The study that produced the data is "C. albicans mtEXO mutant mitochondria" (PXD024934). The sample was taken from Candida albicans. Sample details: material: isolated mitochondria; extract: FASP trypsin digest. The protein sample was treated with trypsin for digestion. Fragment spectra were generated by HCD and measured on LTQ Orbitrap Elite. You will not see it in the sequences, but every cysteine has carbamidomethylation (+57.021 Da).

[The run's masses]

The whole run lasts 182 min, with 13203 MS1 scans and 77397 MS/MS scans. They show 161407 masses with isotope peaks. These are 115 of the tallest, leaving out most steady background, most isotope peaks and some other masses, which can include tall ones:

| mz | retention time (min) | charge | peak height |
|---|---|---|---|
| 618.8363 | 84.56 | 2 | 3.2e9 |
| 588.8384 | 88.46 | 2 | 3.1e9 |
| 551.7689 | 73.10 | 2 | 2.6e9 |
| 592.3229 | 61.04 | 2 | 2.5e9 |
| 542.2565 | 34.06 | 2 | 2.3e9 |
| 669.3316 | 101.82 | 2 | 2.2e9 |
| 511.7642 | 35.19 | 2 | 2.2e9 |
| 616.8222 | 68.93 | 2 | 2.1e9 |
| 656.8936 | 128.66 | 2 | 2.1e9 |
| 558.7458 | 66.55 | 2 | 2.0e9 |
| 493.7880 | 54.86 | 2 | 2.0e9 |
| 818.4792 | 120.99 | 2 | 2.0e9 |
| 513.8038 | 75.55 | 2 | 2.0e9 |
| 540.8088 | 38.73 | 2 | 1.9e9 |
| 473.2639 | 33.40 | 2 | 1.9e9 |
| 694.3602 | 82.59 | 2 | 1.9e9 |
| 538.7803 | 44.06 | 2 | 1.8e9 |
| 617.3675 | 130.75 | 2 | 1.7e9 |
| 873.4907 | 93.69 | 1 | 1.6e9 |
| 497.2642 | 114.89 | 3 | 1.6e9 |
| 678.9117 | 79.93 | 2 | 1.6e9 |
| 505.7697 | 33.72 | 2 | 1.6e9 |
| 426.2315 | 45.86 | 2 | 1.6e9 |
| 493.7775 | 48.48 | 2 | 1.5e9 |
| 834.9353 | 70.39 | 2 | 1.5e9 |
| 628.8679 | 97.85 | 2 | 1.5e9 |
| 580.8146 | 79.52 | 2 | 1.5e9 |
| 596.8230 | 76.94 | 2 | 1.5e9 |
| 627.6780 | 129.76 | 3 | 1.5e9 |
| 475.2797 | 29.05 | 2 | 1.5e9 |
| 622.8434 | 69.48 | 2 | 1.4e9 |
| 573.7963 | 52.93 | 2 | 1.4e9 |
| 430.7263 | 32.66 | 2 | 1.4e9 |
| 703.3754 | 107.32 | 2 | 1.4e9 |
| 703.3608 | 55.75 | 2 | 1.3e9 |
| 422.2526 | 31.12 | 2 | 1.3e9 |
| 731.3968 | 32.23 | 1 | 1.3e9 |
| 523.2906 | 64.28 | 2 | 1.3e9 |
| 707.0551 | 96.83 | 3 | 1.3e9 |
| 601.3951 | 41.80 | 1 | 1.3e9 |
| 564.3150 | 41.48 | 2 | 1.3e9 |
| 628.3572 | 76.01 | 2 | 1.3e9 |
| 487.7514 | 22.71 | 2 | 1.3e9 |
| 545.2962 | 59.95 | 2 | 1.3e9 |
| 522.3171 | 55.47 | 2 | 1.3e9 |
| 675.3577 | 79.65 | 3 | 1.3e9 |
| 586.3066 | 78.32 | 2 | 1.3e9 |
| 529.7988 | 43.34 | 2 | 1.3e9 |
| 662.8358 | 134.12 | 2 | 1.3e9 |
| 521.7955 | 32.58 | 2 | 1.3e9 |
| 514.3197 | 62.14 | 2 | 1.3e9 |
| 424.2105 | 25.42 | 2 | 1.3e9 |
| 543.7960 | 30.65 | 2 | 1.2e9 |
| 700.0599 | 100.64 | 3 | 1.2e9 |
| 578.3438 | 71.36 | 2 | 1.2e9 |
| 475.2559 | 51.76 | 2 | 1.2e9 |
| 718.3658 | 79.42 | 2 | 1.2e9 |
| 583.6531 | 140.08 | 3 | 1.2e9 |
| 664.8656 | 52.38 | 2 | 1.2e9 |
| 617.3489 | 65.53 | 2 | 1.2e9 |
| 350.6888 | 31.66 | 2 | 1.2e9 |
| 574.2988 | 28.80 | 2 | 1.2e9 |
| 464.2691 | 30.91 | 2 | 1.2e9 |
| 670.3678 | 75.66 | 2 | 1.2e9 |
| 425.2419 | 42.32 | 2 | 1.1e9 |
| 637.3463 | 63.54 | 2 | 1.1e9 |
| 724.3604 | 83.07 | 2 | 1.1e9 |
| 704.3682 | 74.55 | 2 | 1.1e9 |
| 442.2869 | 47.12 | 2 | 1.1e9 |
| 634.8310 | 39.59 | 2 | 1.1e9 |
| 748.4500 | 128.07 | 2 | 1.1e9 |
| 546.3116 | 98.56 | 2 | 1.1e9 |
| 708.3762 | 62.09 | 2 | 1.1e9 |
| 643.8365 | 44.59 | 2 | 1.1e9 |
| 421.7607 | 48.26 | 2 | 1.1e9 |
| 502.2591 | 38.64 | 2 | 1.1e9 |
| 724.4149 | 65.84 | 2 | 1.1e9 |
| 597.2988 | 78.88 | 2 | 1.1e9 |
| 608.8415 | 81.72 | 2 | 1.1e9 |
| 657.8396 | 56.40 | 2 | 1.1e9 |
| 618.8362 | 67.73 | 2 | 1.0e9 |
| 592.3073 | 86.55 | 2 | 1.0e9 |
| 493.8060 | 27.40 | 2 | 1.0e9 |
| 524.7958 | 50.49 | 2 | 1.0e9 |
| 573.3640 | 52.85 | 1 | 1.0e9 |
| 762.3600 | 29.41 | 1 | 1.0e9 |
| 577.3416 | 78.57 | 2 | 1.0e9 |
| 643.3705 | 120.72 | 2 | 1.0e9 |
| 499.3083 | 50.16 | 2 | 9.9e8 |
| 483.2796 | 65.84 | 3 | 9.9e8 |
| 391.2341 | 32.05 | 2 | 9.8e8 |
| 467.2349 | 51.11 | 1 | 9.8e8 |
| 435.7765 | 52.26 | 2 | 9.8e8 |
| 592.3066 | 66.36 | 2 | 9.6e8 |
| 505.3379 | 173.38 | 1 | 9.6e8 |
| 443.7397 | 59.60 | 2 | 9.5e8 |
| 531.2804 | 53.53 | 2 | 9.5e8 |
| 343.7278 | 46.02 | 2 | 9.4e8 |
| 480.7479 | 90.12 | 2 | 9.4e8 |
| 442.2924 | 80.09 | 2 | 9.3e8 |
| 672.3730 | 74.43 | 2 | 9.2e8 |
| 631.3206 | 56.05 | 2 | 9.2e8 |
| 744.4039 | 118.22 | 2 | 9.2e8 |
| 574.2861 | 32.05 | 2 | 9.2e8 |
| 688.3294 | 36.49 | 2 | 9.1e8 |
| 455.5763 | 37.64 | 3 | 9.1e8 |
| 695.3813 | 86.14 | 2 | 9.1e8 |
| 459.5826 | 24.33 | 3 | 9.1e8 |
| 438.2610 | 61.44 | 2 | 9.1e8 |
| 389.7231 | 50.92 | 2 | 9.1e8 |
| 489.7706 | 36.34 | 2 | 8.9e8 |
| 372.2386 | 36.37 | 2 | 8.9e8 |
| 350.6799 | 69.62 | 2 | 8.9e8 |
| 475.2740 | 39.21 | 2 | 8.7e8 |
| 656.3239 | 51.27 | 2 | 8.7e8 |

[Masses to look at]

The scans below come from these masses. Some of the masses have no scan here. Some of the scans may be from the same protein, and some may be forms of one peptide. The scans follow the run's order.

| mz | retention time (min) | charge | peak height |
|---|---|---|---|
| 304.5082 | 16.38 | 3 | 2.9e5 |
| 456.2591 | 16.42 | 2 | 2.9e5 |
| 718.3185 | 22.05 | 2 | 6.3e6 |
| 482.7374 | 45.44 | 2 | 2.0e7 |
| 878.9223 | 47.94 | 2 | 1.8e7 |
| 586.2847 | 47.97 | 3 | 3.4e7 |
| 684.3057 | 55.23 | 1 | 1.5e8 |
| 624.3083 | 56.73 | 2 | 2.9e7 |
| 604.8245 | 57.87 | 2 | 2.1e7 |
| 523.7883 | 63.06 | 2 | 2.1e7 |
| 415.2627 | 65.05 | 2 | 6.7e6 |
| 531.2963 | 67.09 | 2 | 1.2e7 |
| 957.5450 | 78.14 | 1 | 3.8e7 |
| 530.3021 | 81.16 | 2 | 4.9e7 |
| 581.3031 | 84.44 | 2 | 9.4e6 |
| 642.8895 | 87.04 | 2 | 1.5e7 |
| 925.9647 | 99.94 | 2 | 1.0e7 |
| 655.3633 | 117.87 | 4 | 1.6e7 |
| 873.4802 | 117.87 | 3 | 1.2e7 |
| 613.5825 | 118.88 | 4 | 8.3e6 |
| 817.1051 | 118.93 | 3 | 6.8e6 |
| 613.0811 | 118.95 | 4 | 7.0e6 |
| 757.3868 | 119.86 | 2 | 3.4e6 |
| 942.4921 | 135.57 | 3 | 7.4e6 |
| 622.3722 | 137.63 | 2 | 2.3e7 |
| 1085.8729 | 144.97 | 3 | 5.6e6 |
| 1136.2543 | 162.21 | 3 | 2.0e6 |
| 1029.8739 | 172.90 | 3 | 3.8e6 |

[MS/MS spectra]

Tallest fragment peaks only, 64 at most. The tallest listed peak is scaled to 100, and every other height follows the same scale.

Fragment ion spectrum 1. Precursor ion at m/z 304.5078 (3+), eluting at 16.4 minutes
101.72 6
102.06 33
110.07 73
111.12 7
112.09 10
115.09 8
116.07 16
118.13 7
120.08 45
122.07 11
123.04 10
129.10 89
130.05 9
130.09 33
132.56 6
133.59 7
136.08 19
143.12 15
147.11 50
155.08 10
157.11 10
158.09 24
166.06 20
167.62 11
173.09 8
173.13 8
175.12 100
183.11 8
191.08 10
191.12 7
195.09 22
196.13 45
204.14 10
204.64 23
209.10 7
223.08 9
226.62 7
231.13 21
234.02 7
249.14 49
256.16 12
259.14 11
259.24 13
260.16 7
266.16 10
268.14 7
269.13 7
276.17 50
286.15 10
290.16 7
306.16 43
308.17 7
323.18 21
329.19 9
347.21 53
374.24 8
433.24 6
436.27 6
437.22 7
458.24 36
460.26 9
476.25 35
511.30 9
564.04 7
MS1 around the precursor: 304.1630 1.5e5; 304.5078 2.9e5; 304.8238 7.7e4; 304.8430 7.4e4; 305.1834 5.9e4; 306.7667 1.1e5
Matched peaks:
102.06: imm E
110.07: imm H
112.09: imm R-17
133.59: b2^2
155.08: internal-AT-18
157.11: y1-18
158.09: y1-17
173.09: internal-AT
175.12: y1
195.09: internal-HG
249.14: b2-17
259.14: y2-17
266.16: b2
276.17: y2
306.16: b3-17
308.17: internal-HGI
323.18: b3
347.21: y3
436.27: b4
437.22: internal-HGIE
458.24: y4-18
476.25: y4
ID: KHGIEATR, probability 0.99
Source protein: T-complex protein 1 subunit epsilon (CCT5, Q59Z12)

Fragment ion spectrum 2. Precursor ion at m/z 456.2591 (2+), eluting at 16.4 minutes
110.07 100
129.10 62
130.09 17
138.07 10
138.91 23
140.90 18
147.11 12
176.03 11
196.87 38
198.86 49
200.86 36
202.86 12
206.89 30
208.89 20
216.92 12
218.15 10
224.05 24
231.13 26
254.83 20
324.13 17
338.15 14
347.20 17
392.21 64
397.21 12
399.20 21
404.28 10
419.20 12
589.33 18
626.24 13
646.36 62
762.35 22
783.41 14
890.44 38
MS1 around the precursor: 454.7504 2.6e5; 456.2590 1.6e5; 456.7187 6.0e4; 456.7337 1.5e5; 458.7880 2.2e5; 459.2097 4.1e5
Matched peaks:
110.07: imm H
347.20: y3
392.21: y7^2
589.33: y5
646.36: y6
783.41: y7
ID: KHGIEATR, probability 0.95
Source protein: T-complex protein 1 subunit epsilon (CCT5, Q59Z12)

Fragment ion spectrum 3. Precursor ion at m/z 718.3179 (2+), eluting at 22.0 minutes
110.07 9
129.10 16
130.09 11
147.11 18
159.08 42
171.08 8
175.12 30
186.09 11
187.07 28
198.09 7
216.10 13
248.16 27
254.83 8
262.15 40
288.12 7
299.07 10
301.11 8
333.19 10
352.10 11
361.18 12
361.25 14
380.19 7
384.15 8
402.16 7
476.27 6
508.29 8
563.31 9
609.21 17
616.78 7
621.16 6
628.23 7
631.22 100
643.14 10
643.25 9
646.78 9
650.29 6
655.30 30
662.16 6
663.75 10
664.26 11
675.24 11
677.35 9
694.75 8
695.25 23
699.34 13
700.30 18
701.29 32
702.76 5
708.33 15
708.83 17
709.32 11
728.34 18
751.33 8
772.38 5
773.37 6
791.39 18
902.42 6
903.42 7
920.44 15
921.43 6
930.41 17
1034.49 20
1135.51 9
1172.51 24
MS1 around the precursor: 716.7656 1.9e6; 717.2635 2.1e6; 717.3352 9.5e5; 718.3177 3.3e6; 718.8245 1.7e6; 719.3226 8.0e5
Matched peaks:
129.10: y1-18
130.09: y1-17
147.11: y1
159.08: a2
187.07: b2
248.16: y2
301.11: b3
361.25: y3
384.15: b4-18
402.16: b4
476.27: y4
563.31: y5
616.78: y11-17^2
628.23: b6-17
677.35: y6
709.32: precursor-18^2
773.37: y7-18
791.39: y7
902.42: y8-18
903.42: y8-17
920.44: y8
1034.49: y9
1135.51: y10
ID: DANTNENNSDLTK, probability 0.90
Source protein: Phosphatase (CAALFM_C300570CA, Q5A7R0)

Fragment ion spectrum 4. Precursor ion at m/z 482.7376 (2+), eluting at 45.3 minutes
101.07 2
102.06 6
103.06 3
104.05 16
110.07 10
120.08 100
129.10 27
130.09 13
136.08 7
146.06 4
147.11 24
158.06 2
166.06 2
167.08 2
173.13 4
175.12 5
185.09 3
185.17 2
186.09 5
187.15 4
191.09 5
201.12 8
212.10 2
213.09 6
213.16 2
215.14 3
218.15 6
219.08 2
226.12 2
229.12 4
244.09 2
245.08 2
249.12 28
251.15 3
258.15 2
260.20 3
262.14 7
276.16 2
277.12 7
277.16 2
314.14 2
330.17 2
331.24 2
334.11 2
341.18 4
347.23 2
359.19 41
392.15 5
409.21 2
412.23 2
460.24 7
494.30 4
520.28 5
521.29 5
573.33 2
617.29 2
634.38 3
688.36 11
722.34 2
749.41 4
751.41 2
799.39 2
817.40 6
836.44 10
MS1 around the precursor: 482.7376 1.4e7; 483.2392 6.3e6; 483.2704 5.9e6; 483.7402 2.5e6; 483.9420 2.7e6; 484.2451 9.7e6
Matched peaks:
102.06: imm E
120.08: imm F
129.10: y1-18
130.09: y1-17
147.11: y1
185.09: internal-PD-28
187.15: internal-LT-28
201.12: internal-DL-28
213.09: internal-PD
215.14: internal-LT
229.12: internal-DL
245.08: internal-ED
249.12: a2
262.14: y2
277.12: b2
314.14: internal-TPD
330.17: internal-DLT
341.18: y3-18
359.19: y3
392.15: b3
460.24: y4
573.33: y5
688.36: y6
799.39: y7-18
817.40: y7
ID: FEDLTPDK, probability 0.99
Source protein: T-complex protein 1 subunit epsilon (CCT5, Q59Z12)

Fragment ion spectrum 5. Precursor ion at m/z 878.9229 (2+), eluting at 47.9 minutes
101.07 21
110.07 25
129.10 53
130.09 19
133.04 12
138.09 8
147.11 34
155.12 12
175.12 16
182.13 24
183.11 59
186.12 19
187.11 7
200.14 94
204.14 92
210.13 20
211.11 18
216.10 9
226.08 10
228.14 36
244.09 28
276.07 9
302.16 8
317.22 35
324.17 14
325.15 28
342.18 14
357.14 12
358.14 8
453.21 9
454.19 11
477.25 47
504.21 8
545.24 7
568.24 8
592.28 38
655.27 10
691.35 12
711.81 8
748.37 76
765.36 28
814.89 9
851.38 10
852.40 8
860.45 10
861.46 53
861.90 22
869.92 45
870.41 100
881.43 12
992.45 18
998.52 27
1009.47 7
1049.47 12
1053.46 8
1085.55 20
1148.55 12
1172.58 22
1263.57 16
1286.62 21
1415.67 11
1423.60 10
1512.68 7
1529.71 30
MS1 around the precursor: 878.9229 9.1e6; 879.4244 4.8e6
Matched peaks:
101.07: a1
110.07: imm H
129.10: y1-18
130.09: y1-17
133.04: imm C(cam)
147.11: y1
186.12: y2-18
187.11: y2-17
200.14: a2
204.14: y2
210.13: b2-18
211.11: b2-17
216.10: internal-NE-28
226.08: internal-NE-18
228.14: b2
244.09: internal-NE
276.07: internal-DC
317.22: y3
324.17: b3-18
325.15: b3-17
342.18: b3
358.14: internal-NEN
453.21: b4-18
454.19: b4-17
477.25: y4
568.24: b5-17
592.28: y5
655.27: b6-17
691.35: y6
711.81: b13-18^2
748.37: y7
765.36: y14^2
814.89: y15^2
861.46: y8
869.92: precursor-18^2
870.41: precursor-17^2
992.45: b9-17
998.52: y9
1009.47: b9
1049.47: b10-17
1085.55: y10
1148.55: b11-17
1172.58: y11
1263.57: b12-17
1286.62: y12
1415.67: y13
1423.60: b13-17
1512.68: y14-17
1529.71: y14
ID: QVNENSSHLGVDCLGK, probability 0.99
Source protein: T-complex protein 1 subunit epsilon (CCT5, Q59Z12)

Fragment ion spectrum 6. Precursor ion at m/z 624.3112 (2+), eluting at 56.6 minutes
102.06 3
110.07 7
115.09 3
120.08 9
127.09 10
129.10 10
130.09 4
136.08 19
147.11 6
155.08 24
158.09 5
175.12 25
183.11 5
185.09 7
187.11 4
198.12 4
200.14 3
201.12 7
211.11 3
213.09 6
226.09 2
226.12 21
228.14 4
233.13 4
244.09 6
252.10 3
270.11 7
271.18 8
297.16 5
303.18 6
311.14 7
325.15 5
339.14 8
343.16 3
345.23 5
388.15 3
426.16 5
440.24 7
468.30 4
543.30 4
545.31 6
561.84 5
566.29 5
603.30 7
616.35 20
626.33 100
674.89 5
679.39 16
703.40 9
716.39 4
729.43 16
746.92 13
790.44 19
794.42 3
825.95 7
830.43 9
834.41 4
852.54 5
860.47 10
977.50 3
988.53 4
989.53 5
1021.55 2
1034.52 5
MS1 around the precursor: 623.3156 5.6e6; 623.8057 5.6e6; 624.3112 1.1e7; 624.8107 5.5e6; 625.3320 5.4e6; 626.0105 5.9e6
Matched peaks:
102.06: imm E
158.09: y1-17
175.12: y1
271.18: y2-17
345.23: y3
388.15: b4
545.31: y5
616.35: y6
729.43: y7
860.47: y8
ID: GSNEMIAAEGIR, probability 0.98
Source protein: T-complex protein 1 subunit epsilon (CCT5, Q59Z12)

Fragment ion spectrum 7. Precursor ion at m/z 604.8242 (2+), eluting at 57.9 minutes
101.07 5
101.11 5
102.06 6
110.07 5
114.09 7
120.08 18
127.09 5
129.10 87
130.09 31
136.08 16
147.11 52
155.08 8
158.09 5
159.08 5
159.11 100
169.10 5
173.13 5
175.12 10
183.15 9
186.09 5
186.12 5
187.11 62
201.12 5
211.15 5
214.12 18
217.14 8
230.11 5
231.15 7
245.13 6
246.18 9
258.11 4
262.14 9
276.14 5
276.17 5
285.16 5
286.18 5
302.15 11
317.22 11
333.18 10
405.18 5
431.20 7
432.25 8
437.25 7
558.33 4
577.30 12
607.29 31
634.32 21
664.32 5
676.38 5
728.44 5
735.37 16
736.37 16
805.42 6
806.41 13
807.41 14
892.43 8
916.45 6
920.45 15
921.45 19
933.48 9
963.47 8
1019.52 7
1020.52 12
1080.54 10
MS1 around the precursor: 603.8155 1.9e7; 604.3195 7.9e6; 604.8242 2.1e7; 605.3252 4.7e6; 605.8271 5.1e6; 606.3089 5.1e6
Matched peaks:
101.07: imm Q
101.11: a1
102.06: imm E
120.08: imm F
129.10: y1-18
130.09: y1-17
147.11: y1
246.18: y2
276.17: b2
317.22: y3
405.18: internal-FQE
431.20: internal-MIDA
432.25: y4
664.32: b5
676.38: y6
805.42: y7
892.43: b7
916.45: y8-17
933.48: y8
963.47: b8
1080.54: y9
ID: KFQEMIDAVK, probability 0.99
Source protein: T-complex protein 1 subunit epsilon (CCT5, Q59Z12)
Apparently also in the isolation window: SVVNATGPFADK (2+), giving b2 187.11, y2 262.14, b3 286.18, y3 333.18, y5 577.30, y6 634.32, y7 735.37, y8 806.41, y9 920.45, y10 1019.52

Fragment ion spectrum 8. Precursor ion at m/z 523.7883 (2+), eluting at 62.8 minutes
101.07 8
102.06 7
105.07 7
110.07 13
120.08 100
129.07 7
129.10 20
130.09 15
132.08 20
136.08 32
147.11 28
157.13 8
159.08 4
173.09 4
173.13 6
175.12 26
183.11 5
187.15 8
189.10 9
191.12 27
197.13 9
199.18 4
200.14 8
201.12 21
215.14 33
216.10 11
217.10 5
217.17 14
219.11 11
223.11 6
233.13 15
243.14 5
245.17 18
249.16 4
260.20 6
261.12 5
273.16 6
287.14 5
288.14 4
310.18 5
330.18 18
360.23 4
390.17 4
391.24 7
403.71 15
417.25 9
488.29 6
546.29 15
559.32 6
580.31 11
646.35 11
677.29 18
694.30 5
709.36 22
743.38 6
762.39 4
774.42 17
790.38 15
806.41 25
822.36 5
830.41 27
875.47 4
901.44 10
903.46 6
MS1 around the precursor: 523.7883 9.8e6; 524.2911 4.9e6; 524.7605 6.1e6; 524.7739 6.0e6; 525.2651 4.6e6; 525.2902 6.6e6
Matched peaks: no assignments
ID: no reliable match

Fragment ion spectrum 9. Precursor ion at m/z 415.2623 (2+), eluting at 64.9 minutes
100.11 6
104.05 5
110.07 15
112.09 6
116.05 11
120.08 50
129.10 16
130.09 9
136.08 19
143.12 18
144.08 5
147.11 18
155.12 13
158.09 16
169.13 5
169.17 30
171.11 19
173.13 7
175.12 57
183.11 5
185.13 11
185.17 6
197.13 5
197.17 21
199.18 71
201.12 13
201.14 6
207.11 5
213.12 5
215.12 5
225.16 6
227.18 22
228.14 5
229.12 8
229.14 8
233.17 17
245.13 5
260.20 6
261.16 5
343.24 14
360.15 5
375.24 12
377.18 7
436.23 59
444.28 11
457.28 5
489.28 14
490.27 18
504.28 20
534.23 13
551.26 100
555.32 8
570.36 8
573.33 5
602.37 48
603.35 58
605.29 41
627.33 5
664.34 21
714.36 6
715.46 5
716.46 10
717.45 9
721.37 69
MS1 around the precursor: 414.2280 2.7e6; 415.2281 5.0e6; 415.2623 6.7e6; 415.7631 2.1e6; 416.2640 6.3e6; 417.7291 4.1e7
Matched peaks:
112.09: imm R-17
158.09: y1-17
175.12: y1
199.18: a2
227.18: b2
245.13: y2-17
375.24: y3
504.28: y4
603.35: y5
ID: LLVELSR, probability 0.90
Source protein: T-complex protein 1 subunit epsilon (CCT5, Q59Z12)

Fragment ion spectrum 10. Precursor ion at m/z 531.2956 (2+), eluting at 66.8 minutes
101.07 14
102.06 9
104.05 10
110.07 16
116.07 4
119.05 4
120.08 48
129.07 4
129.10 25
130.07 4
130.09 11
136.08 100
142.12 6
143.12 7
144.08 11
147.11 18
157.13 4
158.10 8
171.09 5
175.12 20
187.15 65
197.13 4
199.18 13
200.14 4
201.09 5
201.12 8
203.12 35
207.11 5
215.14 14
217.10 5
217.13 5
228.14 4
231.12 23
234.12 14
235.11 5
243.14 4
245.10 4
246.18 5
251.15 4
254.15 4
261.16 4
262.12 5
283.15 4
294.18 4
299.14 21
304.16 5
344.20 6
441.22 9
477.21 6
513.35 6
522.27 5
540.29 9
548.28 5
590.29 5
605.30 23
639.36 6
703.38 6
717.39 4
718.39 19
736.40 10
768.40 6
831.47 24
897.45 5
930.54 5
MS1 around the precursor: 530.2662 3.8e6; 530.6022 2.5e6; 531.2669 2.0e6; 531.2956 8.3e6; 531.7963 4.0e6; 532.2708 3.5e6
Matched peaks:
101.07: imm Q
104.05: imm M
129.10: y1-18
130.09: y1-17
147.11: y1
203.12: a2
231.12: b2
344.20: b3
605.30: y5
718.39: y6
831.47: y7
930.54: y8
ID: MVILQGCLK, probability 0.90
Source protein: Patatin-like phospholipase domain-containing protein CaO19.1504 (CAALFM_C201920CA, Q5AM72)
Apparently also in the isolation window: TINFGGTEEVVHER (3+), giving y1 175.12, b2 215.14, y2 304.16, y3 441.22, b6 590.29, y6 768.40, y7 897.45

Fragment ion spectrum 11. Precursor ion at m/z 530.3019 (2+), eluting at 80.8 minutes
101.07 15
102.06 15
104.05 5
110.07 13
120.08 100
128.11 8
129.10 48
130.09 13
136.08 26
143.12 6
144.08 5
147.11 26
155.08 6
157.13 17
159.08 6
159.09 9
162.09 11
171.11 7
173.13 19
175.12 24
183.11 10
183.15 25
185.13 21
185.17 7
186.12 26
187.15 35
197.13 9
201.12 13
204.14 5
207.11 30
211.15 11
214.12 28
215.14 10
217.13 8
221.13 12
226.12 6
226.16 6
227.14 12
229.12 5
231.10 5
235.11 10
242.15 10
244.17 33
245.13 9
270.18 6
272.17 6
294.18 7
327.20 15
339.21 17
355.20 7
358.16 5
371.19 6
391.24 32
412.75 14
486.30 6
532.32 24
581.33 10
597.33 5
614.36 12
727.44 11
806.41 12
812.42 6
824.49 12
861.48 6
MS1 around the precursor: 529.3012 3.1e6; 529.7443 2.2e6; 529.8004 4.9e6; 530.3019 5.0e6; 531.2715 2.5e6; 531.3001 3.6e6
Matched peaks: no assignments
ID: no confident match

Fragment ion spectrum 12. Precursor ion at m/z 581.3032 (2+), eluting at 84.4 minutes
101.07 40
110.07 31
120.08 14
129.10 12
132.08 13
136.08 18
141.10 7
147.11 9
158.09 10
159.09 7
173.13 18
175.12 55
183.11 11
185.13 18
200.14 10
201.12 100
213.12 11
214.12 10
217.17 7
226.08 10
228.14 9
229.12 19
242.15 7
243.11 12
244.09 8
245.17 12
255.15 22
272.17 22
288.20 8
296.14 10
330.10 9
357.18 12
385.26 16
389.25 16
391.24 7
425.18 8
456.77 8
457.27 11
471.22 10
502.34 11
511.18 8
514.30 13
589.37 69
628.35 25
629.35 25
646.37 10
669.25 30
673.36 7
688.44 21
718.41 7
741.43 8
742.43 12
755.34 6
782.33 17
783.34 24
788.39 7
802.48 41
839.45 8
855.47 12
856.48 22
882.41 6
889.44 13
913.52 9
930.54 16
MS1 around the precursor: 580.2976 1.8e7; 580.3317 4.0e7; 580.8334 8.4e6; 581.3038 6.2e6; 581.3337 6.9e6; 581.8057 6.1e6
Matched peaks:
101.07: imm Q
158.09: y1-17
175.12: y1
226.08: b2-18
244.09: b2
288.20: y2
389.25: y3
502.34: y4
ID: NEQDATLTLR isolated at M+1, probability 0.35 or SGGNSLWATLR, probability 0.30
Source protein: Succinate dehydrogenase [ubiquinone] iron-sulfur subunit, mitochondrial (SDH2, Q59QN7), if the peptide is right

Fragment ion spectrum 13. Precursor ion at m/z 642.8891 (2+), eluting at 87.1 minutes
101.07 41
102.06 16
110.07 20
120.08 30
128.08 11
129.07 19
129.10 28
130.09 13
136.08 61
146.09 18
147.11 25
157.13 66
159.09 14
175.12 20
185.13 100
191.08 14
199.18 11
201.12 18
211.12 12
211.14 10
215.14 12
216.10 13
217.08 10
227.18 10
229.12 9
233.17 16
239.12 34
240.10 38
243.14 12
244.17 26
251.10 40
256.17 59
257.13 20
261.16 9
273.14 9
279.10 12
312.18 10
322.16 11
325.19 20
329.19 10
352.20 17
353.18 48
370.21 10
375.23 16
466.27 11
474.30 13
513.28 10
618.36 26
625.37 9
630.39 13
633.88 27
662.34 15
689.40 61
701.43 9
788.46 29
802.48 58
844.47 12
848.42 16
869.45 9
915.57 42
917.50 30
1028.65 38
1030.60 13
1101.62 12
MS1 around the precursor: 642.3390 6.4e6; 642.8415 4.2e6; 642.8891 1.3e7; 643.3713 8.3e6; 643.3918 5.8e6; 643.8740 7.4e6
Matched peaks:
101.07: a1
175.12: y1
239.12: b2-18
240.10: b2-17
257.13: b2
352.20: b3-18
353.18: b3-17
370.21: b3
466.27: b4-17
618.36: y5
633.88: precursor-18^2
689.40: y6
802.48: y7
915.57: y8
1028.65: y9
ID: QQLLLATQLTR, probability 0.99
Source protein: T-complex protein 1 subunit epsilon (CCT5, Q59Z12)
Apparently also in the isolation window: IAALESAGVVVEK (2+), giving y1 147.11, b2 185.13, b3 256.17, y3 375.23, y4 474.30, y6 630.39, y7 701.43, y8 788.46, y9 917.50, y11 1101.62

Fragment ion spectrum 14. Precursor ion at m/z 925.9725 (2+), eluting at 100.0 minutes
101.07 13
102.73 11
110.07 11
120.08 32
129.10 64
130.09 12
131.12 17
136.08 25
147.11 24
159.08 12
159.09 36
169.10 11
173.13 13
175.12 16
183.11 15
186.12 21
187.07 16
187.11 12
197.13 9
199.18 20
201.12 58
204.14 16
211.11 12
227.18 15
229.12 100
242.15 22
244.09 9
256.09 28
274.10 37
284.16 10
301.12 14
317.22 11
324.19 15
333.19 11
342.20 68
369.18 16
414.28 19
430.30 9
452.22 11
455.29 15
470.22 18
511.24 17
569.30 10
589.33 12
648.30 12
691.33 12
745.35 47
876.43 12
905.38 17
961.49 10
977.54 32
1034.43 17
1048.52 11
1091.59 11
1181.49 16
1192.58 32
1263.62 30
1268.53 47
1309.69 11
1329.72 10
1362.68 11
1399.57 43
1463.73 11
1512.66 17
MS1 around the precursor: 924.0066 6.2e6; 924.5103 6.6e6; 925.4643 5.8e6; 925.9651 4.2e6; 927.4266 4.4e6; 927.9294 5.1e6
Matched peaks:
101.07: imm Q
120.08: imm F
129.10: y1-18
130.09: y1-17
136.08: imm Y
147.11: y1
186.12: y2-18
187.11: y2-17
204.14: y2
242.15: b2
317.22: y3
430.30: y4
977.54: y9
1091.59: y10
1309.69: y12
ID: LQDGQAFNPETGYLLGK, probability 0.99
Source protein: Phosphatase (CAALFM_C300570CA, Q5A7R0)

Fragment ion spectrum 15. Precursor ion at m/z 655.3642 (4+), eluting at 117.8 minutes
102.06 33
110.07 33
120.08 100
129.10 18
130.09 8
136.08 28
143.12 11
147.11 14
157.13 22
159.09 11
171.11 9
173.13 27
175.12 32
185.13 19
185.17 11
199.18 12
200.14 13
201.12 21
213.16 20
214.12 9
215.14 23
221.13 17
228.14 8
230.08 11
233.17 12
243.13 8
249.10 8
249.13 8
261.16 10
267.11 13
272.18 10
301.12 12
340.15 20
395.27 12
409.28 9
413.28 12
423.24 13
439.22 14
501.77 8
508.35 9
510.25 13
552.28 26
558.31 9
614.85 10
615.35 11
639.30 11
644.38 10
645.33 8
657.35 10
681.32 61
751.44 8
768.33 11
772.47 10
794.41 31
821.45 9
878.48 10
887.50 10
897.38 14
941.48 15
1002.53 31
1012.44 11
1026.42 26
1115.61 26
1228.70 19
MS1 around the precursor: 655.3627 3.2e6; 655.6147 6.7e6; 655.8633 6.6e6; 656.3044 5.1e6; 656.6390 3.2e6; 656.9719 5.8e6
Matched peaks:
102.06: imm E
110.07: imm H
157.13: a2
175.12: y1
185.13: b2
301.12: internal-ADN
501.77: y8^2
558.31: y9^2
614.85: y10^2
615.35: y10^2 13C
644.38: y5
772.47: y6
821.45: y14^2
878.48: b8
887.50: y7
1002.53: y8
1115.61: y9
1228.70: y10
ID: IAVEHLNTVADNILIDDKENLLR, probability 0.90
Source protein: T-complex protein 1 subunit epsilon (CCT5, Q59Z12)
Apparently also in the isolation window: AMHVAEEEEFLEETFR (3+), giving b3 340.15, y3 423.24, b4 439.22, b5 510.25, y4 552.28, b6 639.30, y5 681.32, b7 768.33, y6 794.41, b8 897.38, y7 941.48, b9 1026.42

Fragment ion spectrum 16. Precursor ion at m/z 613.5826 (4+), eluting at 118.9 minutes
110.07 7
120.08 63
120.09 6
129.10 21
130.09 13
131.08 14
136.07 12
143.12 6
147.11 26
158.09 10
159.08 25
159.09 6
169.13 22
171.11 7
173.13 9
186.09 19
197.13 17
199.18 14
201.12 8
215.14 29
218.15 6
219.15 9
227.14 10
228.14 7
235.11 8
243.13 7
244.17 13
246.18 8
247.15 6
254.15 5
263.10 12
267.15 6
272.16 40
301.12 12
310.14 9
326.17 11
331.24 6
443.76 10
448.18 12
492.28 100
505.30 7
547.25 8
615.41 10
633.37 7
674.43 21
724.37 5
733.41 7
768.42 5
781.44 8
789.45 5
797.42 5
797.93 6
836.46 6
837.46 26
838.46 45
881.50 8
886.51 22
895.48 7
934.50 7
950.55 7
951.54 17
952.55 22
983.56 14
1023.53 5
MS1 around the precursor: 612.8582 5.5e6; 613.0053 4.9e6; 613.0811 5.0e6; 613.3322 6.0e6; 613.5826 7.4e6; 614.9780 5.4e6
Matched peaks:
110.07: imm H
120.08: imm F
129.10: y1-18
130.09: y1-17
136.07: imm Y
147.11: y1
158.09: a2
173.13: y3^2
186.09: b2
246.18: y2
301.12: b3
326.17: internal-PVE
448.18: b4
547.25: b5
797.42: y13^2
797.93: y13^2 13C
838.46: b8-18
881.50: y7
895.48: y15^2
ID: NADFVIPVEIDNQIHHVYVVK isolated at M+2, probability 0.99
Source protein: Phosphatase (CAALFM_C300570CA, Q5A7R0)

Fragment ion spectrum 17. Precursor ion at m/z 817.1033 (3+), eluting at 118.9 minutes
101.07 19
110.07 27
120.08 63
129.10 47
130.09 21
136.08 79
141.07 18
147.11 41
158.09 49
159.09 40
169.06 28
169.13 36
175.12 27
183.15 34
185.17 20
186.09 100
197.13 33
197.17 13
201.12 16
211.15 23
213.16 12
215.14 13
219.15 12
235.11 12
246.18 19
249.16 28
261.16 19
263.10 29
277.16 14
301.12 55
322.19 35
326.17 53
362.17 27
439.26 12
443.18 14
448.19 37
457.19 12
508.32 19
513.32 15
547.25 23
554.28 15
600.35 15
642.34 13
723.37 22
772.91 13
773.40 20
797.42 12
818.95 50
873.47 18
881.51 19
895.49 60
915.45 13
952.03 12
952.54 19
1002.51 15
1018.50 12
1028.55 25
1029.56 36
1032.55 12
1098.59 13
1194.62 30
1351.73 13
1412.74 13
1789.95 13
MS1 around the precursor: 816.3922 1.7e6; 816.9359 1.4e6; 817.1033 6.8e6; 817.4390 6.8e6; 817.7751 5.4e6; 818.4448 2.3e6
Matched peaks:
101.07: imm Q
110.07: imm H
120.08: imm F
129.10: y1-18
130.09: y1-17
136.08: imm Y
147.11: y1
158.09: a2
169.06: b2-17
169.13: internal-PV-28
183.15: internal-IP-28
185.17: internal-VI-28
186.09: b2
197.13: internal-PV
211.15: internal-IP
213.16: internal-VI
235.11: internal-DF-28
246.18: y2
263.10: internal-DF
301.12: b3
326.17: internal-PVE
362.17: internal-DFV
439.26: internal-IPVE
448.19: b4
508.32: y4
547.25: b5
554.28: internal-PVEID
797.42: y13^2
881.51: y7
895.49: y15^2
952.03: y16^2
952.54: y16^2 13C
1098.59: b10
1351.73: y11
1789.95: y15
ID: NADFVIPVEIDNQIHHVYVVK, probability 0.99
Source protein: Phosphatase (CAALFM_C300570CA, Q5A7R0)

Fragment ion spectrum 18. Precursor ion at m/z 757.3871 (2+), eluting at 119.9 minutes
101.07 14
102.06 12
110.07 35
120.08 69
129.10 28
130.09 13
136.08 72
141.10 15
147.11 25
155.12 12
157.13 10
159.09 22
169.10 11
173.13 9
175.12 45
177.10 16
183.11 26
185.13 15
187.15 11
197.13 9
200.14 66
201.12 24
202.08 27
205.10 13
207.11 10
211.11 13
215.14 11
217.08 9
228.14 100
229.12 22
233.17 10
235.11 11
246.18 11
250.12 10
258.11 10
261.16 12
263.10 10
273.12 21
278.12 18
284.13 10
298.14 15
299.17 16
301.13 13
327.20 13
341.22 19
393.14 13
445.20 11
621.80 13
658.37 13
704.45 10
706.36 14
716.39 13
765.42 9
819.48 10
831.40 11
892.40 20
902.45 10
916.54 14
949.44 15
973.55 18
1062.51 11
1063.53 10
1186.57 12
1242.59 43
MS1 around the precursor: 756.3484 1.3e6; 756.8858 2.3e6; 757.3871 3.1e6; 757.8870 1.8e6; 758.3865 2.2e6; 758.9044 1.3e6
Matched peaks:
101.07: imm Q
102.06: imm E
129.10: y1-18
130.09: y1-17
136.08: imm Y
147.11: y1
200.14: a2
211.11: b2-17
228.14: b2
246.18: y2
327.20: b3
765.42: y6
1186.57: y9
ID: NLVEEYYQEVVK isolated at M+1, probability 0.70
Source protein: Patatin-like phospholipase domain-containing protein CaO19.1504 (CAALFM_C201920CA, Q5AM72), if the peptide is right

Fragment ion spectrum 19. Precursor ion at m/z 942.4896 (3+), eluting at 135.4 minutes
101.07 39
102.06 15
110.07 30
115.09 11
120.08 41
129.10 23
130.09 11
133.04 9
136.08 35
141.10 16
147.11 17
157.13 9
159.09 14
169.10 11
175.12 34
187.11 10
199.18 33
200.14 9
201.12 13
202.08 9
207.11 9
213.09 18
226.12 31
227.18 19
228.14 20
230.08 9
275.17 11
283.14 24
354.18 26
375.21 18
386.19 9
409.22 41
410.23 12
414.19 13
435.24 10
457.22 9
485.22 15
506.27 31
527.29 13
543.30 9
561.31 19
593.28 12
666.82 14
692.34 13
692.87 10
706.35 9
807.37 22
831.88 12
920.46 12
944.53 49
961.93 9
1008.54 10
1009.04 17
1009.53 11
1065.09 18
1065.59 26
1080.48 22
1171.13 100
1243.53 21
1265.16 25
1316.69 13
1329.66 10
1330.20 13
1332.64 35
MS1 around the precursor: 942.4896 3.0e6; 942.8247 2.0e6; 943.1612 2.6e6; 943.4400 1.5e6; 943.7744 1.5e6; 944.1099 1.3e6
Matched peaks:
101.07: imm Q
102.06: imm E
120.08: imm F
141.10: a2
169.10: b2
175.12: y1
283.14: internal-PQG
354.18: b4
457.22: a5
485.22: b5
1008.54: y18^2
1009.04: y18^2 13C
1065.09: y19^2
1065.59: y19^2 13C
1171.13: y21^2
1265.16: y23^2
ID: APQGMPDLSNAIVAQDEMGRPFIIVR, probability 0.90
Source protein: T-complex protein 1 subunit epsilon (CCT5, Q59Z12)

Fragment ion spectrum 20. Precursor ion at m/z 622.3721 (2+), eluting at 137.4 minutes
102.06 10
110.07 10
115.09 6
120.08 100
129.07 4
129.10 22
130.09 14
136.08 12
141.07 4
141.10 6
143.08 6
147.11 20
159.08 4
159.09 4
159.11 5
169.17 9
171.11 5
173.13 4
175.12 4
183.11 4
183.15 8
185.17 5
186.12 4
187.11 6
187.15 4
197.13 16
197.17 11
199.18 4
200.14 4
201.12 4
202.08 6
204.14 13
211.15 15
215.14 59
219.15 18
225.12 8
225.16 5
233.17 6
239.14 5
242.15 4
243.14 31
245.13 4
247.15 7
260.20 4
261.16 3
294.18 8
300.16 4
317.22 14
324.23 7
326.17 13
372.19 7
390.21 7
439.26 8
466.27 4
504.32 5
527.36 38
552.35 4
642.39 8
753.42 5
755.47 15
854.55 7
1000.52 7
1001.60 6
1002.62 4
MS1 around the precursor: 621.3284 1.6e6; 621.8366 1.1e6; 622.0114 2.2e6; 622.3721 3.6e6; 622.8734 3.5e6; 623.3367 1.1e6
Matched peaks:
102.06: a1
120.08: imm F
129.10: y1-18
130.09: y1-17
147.11: y1
171.11: internal-IG
183.15: internal-PL-28
186.12: y2-18
187.11: y2-17
204.14: y2
211.15: internal-PL
215.14: a2
219.15: internal-FV-28
225.12: b2-18
233.17: internal-LF-28
243.14: b2
247.15: internal-FV
261.16: internal-LF
317.22: y3
324.23: internal-PLI
326.17: internal-IDP
372.19: b3-18
390.21: b3
439.26: internal-IDPL
527.36: y5
642.39: y6
755.47: y7
854.55: y8
ID: ELFVIDPLIGK, probability 0.99
Source protein: T-complex protein 1 subunit epsilon (CCT5, Q59Z12)

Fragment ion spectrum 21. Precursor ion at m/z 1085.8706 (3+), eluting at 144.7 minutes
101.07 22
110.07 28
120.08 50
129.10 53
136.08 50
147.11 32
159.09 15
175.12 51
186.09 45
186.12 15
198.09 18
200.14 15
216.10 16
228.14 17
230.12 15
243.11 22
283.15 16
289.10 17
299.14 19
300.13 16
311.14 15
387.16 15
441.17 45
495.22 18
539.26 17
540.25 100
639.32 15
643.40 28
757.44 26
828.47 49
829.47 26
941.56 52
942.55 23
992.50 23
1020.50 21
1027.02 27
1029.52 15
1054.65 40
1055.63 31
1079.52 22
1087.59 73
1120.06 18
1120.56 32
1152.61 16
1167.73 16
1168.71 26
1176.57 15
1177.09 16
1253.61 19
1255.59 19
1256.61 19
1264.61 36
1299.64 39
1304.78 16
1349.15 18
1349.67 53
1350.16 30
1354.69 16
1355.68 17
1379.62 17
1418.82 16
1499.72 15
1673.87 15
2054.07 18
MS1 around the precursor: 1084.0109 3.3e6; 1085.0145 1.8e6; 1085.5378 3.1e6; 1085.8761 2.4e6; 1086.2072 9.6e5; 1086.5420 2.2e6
Matched peaks:
101.07: a1
110.07: imm H
120.08: imm F
159.09: imm W
175.12: y1
186.09: internal-AN
198.09: b2-18
200.14: internal-LN-28
216.10: b2
228.14: internal-LN
243.11: internal-GAN
289.10: internal-CQ
441.17: b5-17
539.26: b6-18
540.25: b6-17
639.32: b7-17
643.40: y6
757.44: y7
828.47: y8
941.56: y9
1027.02: y19^2
1054.65: y10
1079.52: precursor-17^3
1120.06: y20^2
1120.56: y20^2 13C
1167.73: y11
1255.59: y22-17^2
1299.64: y23^2
1304.78: y12
1349.15: y24^2
1418.82: y13
ID: QSGANVVACQWGFDDEANHLLLANGLNAIR isolated at M+2, probability 0.80 or QSGANVVACQ(+0.98)WGFDDEANHLLLANGLNAIR isolated at M+1, probability 0.05
Source protein: T-complex protein 1 subunit epsilon (CCT5, Q59Z12)

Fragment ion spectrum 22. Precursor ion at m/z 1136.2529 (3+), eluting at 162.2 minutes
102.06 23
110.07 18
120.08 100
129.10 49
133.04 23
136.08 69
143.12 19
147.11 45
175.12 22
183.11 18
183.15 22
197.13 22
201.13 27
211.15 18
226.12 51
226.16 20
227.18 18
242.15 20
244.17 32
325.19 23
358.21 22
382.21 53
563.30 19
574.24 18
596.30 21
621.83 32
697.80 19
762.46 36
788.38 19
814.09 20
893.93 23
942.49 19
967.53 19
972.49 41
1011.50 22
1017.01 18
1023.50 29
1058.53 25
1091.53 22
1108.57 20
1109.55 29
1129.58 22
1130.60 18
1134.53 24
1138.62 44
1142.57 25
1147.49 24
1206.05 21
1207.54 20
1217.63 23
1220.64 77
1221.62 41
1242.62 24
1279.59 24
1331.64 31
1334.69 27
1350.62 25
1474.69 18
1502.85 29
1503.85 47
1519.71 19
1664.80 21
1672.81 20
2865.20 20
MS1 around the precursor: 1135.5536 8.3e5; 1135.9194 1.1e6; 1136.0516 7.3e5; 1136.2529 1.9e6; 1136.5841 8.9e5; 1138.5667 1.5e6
Matched peaks: no assignments
ID: unidentified

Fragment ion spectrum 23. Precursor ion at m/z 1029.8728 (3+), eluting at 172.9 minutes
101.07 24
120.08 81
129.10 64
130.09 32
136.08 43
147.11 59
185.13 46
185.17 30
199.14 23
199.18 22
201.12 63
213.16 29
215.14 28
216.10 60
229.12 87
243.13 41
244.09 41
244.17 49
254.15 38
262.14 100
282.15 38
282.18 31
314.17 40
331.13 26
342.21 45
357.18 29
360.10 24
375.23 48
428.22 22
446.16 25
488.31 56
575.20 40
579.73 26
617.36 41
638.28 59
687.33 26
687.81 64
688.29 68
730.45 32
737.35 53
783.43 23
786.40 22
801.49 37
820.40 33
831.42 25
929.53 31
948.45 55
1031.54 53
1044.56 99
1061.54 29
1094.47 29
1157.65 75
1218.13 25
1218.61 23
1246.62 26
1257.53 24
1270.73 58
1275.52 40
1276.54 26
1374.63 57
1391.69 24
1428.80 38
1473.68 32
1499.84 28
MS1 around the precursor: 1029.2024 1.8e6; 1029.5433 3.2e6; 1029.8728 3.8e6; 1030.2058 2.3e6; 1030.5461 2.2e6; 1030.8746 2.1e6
Matched peaks:
101.07: imm Q
129.10: y1-18
130.09: y1-17
147.11: y1
216.10: b2
262.14: y2
314.17: internal-ALE
331.13: b3
342.21: internal-LLD
357.18: internal-LDQ
360.10: internal-DDE
375.23: y3
428.22: internal-LDQA
446.16: b4
488.31: y4
575.20: b5
617.36: y5
688.29: b6
929.53: y8
1044.56: y9
1157.65: y10
1257.53: b13-18
1270.73: y11
1428.80: y13
1473.68: b15
1499.84: y14
ID: SQDDEIGDGTTGVVVLASALLDQALELIDK isolated at M+2, probability 0.99
Source protein: T-complex protein 1 subunit epsilon (CCT5, Q59Z12)

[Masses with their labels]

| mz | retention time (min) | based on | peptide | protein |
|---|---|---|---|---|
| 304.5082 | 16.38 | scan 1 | KHGIEATR | CCT5 |
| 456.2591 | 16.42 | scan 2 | KHGIEATR | CCT5 |
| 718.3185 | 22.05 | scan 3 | DANTNENNSDLTK | Phosphatase (Q5A7R0) |
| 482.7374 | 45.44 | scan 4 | FEDLTPDK | CCT5 |
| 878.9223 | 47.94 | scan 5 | QVNENSSHLGVDCLGK | CCT5 |
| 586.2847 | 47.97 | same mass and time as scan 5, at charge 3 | QVNENSSHLGVDCLGK | CCT5 |
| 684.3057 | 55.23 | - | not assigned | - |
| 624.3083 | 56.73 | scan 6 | GSNEMIAAEGIR | CCT5 |
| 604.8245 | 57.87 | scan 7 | KFQEMIDAVK | CCT5 |
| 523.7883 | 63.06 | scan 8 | not assigned | - |
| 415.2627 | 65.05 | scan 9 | LLVELSR | CCT5 |
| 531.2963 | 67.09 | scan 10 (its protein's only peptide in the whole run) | MVILQGCLK | CAALFM_C201920CA (rests on one peptide) |
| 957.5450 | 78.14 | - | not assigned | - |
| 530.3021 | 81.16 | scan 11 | not assigned | - |
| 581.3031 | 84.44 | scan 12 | NEQDATLTLR isolated at M+1 (only a guess) | SDH2, if the peptide is right |
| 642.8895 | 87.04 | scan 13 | QQLLLATQLTR | CCT5 |
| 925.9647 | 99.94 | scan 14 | LQDGQAFNPETGYLLGK | Phosphatase (Q5A7R0) |
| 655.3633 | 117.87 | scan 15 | IAVEHLNTVADNILIDDKENLLR | CCT5 |
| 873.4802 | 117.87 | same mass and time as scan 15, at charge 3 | IAVEHLNTVADNILIDDKENLLR | CCT5 |
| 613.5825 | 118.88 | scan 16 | NADFVIPVEIDNQIHHVYVVK isolated at M+2 | Phosphatase (Q5A7R0) |
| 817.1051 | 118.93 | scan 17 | NADFVIPVEIDNQIHHVYVVK | Phosphatase (Q5A7R0) |
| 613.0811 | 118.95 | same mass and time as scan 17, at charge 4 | NADFVIPVEIDNQIHHVYVVK | Phosphatase (Q5A7R0) |
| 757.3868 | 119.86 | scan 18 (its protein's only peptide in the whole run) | NLVEEYYQEVVK isolated at M+1 (uncertain) | CAALFM_C201920CA, if the peptide is right (rests on one peptide) |
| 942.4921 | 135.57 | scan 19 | APQGMPDLSNAIVAQDEMGRPFIIVR | CCT5 |
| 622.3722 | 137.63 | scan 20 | ELFVIDPLIGK | CCT5 |
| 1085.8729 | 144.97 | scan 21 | QSGANVVACQWGFDDEANHLLLANGLNAIR isolated at M+2 (uncertain) | CCT5 |
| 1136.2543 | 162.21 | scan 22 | not assigned | - |
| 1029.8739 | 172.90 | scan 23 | SQDDEIGDGTTGVVVLASALLDQALELIDK isolated at M+2 | CCT5 |

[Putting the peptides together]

- Scans 1, 2, 4, 5, 6, 7, 9, 13, 15, 19, 20, 21 and 23: 12 peptides of T-complex protein 1 subunit epsilon (CCT5, Q59Z12). These scans cover residues 4-29, 37-44, 99-135, 152-174, 291-330, 352-359, 396-407, 488-503, 510-520 and 522-532 of its 548 residues.
- Scans 3, 14, 16 and 17: 3 peptides of Phosphatase (CAALFM_C300570CA, Q5A7R0). These scans cover residues 99-111, 247-263 and 292-312 of its 441 residues.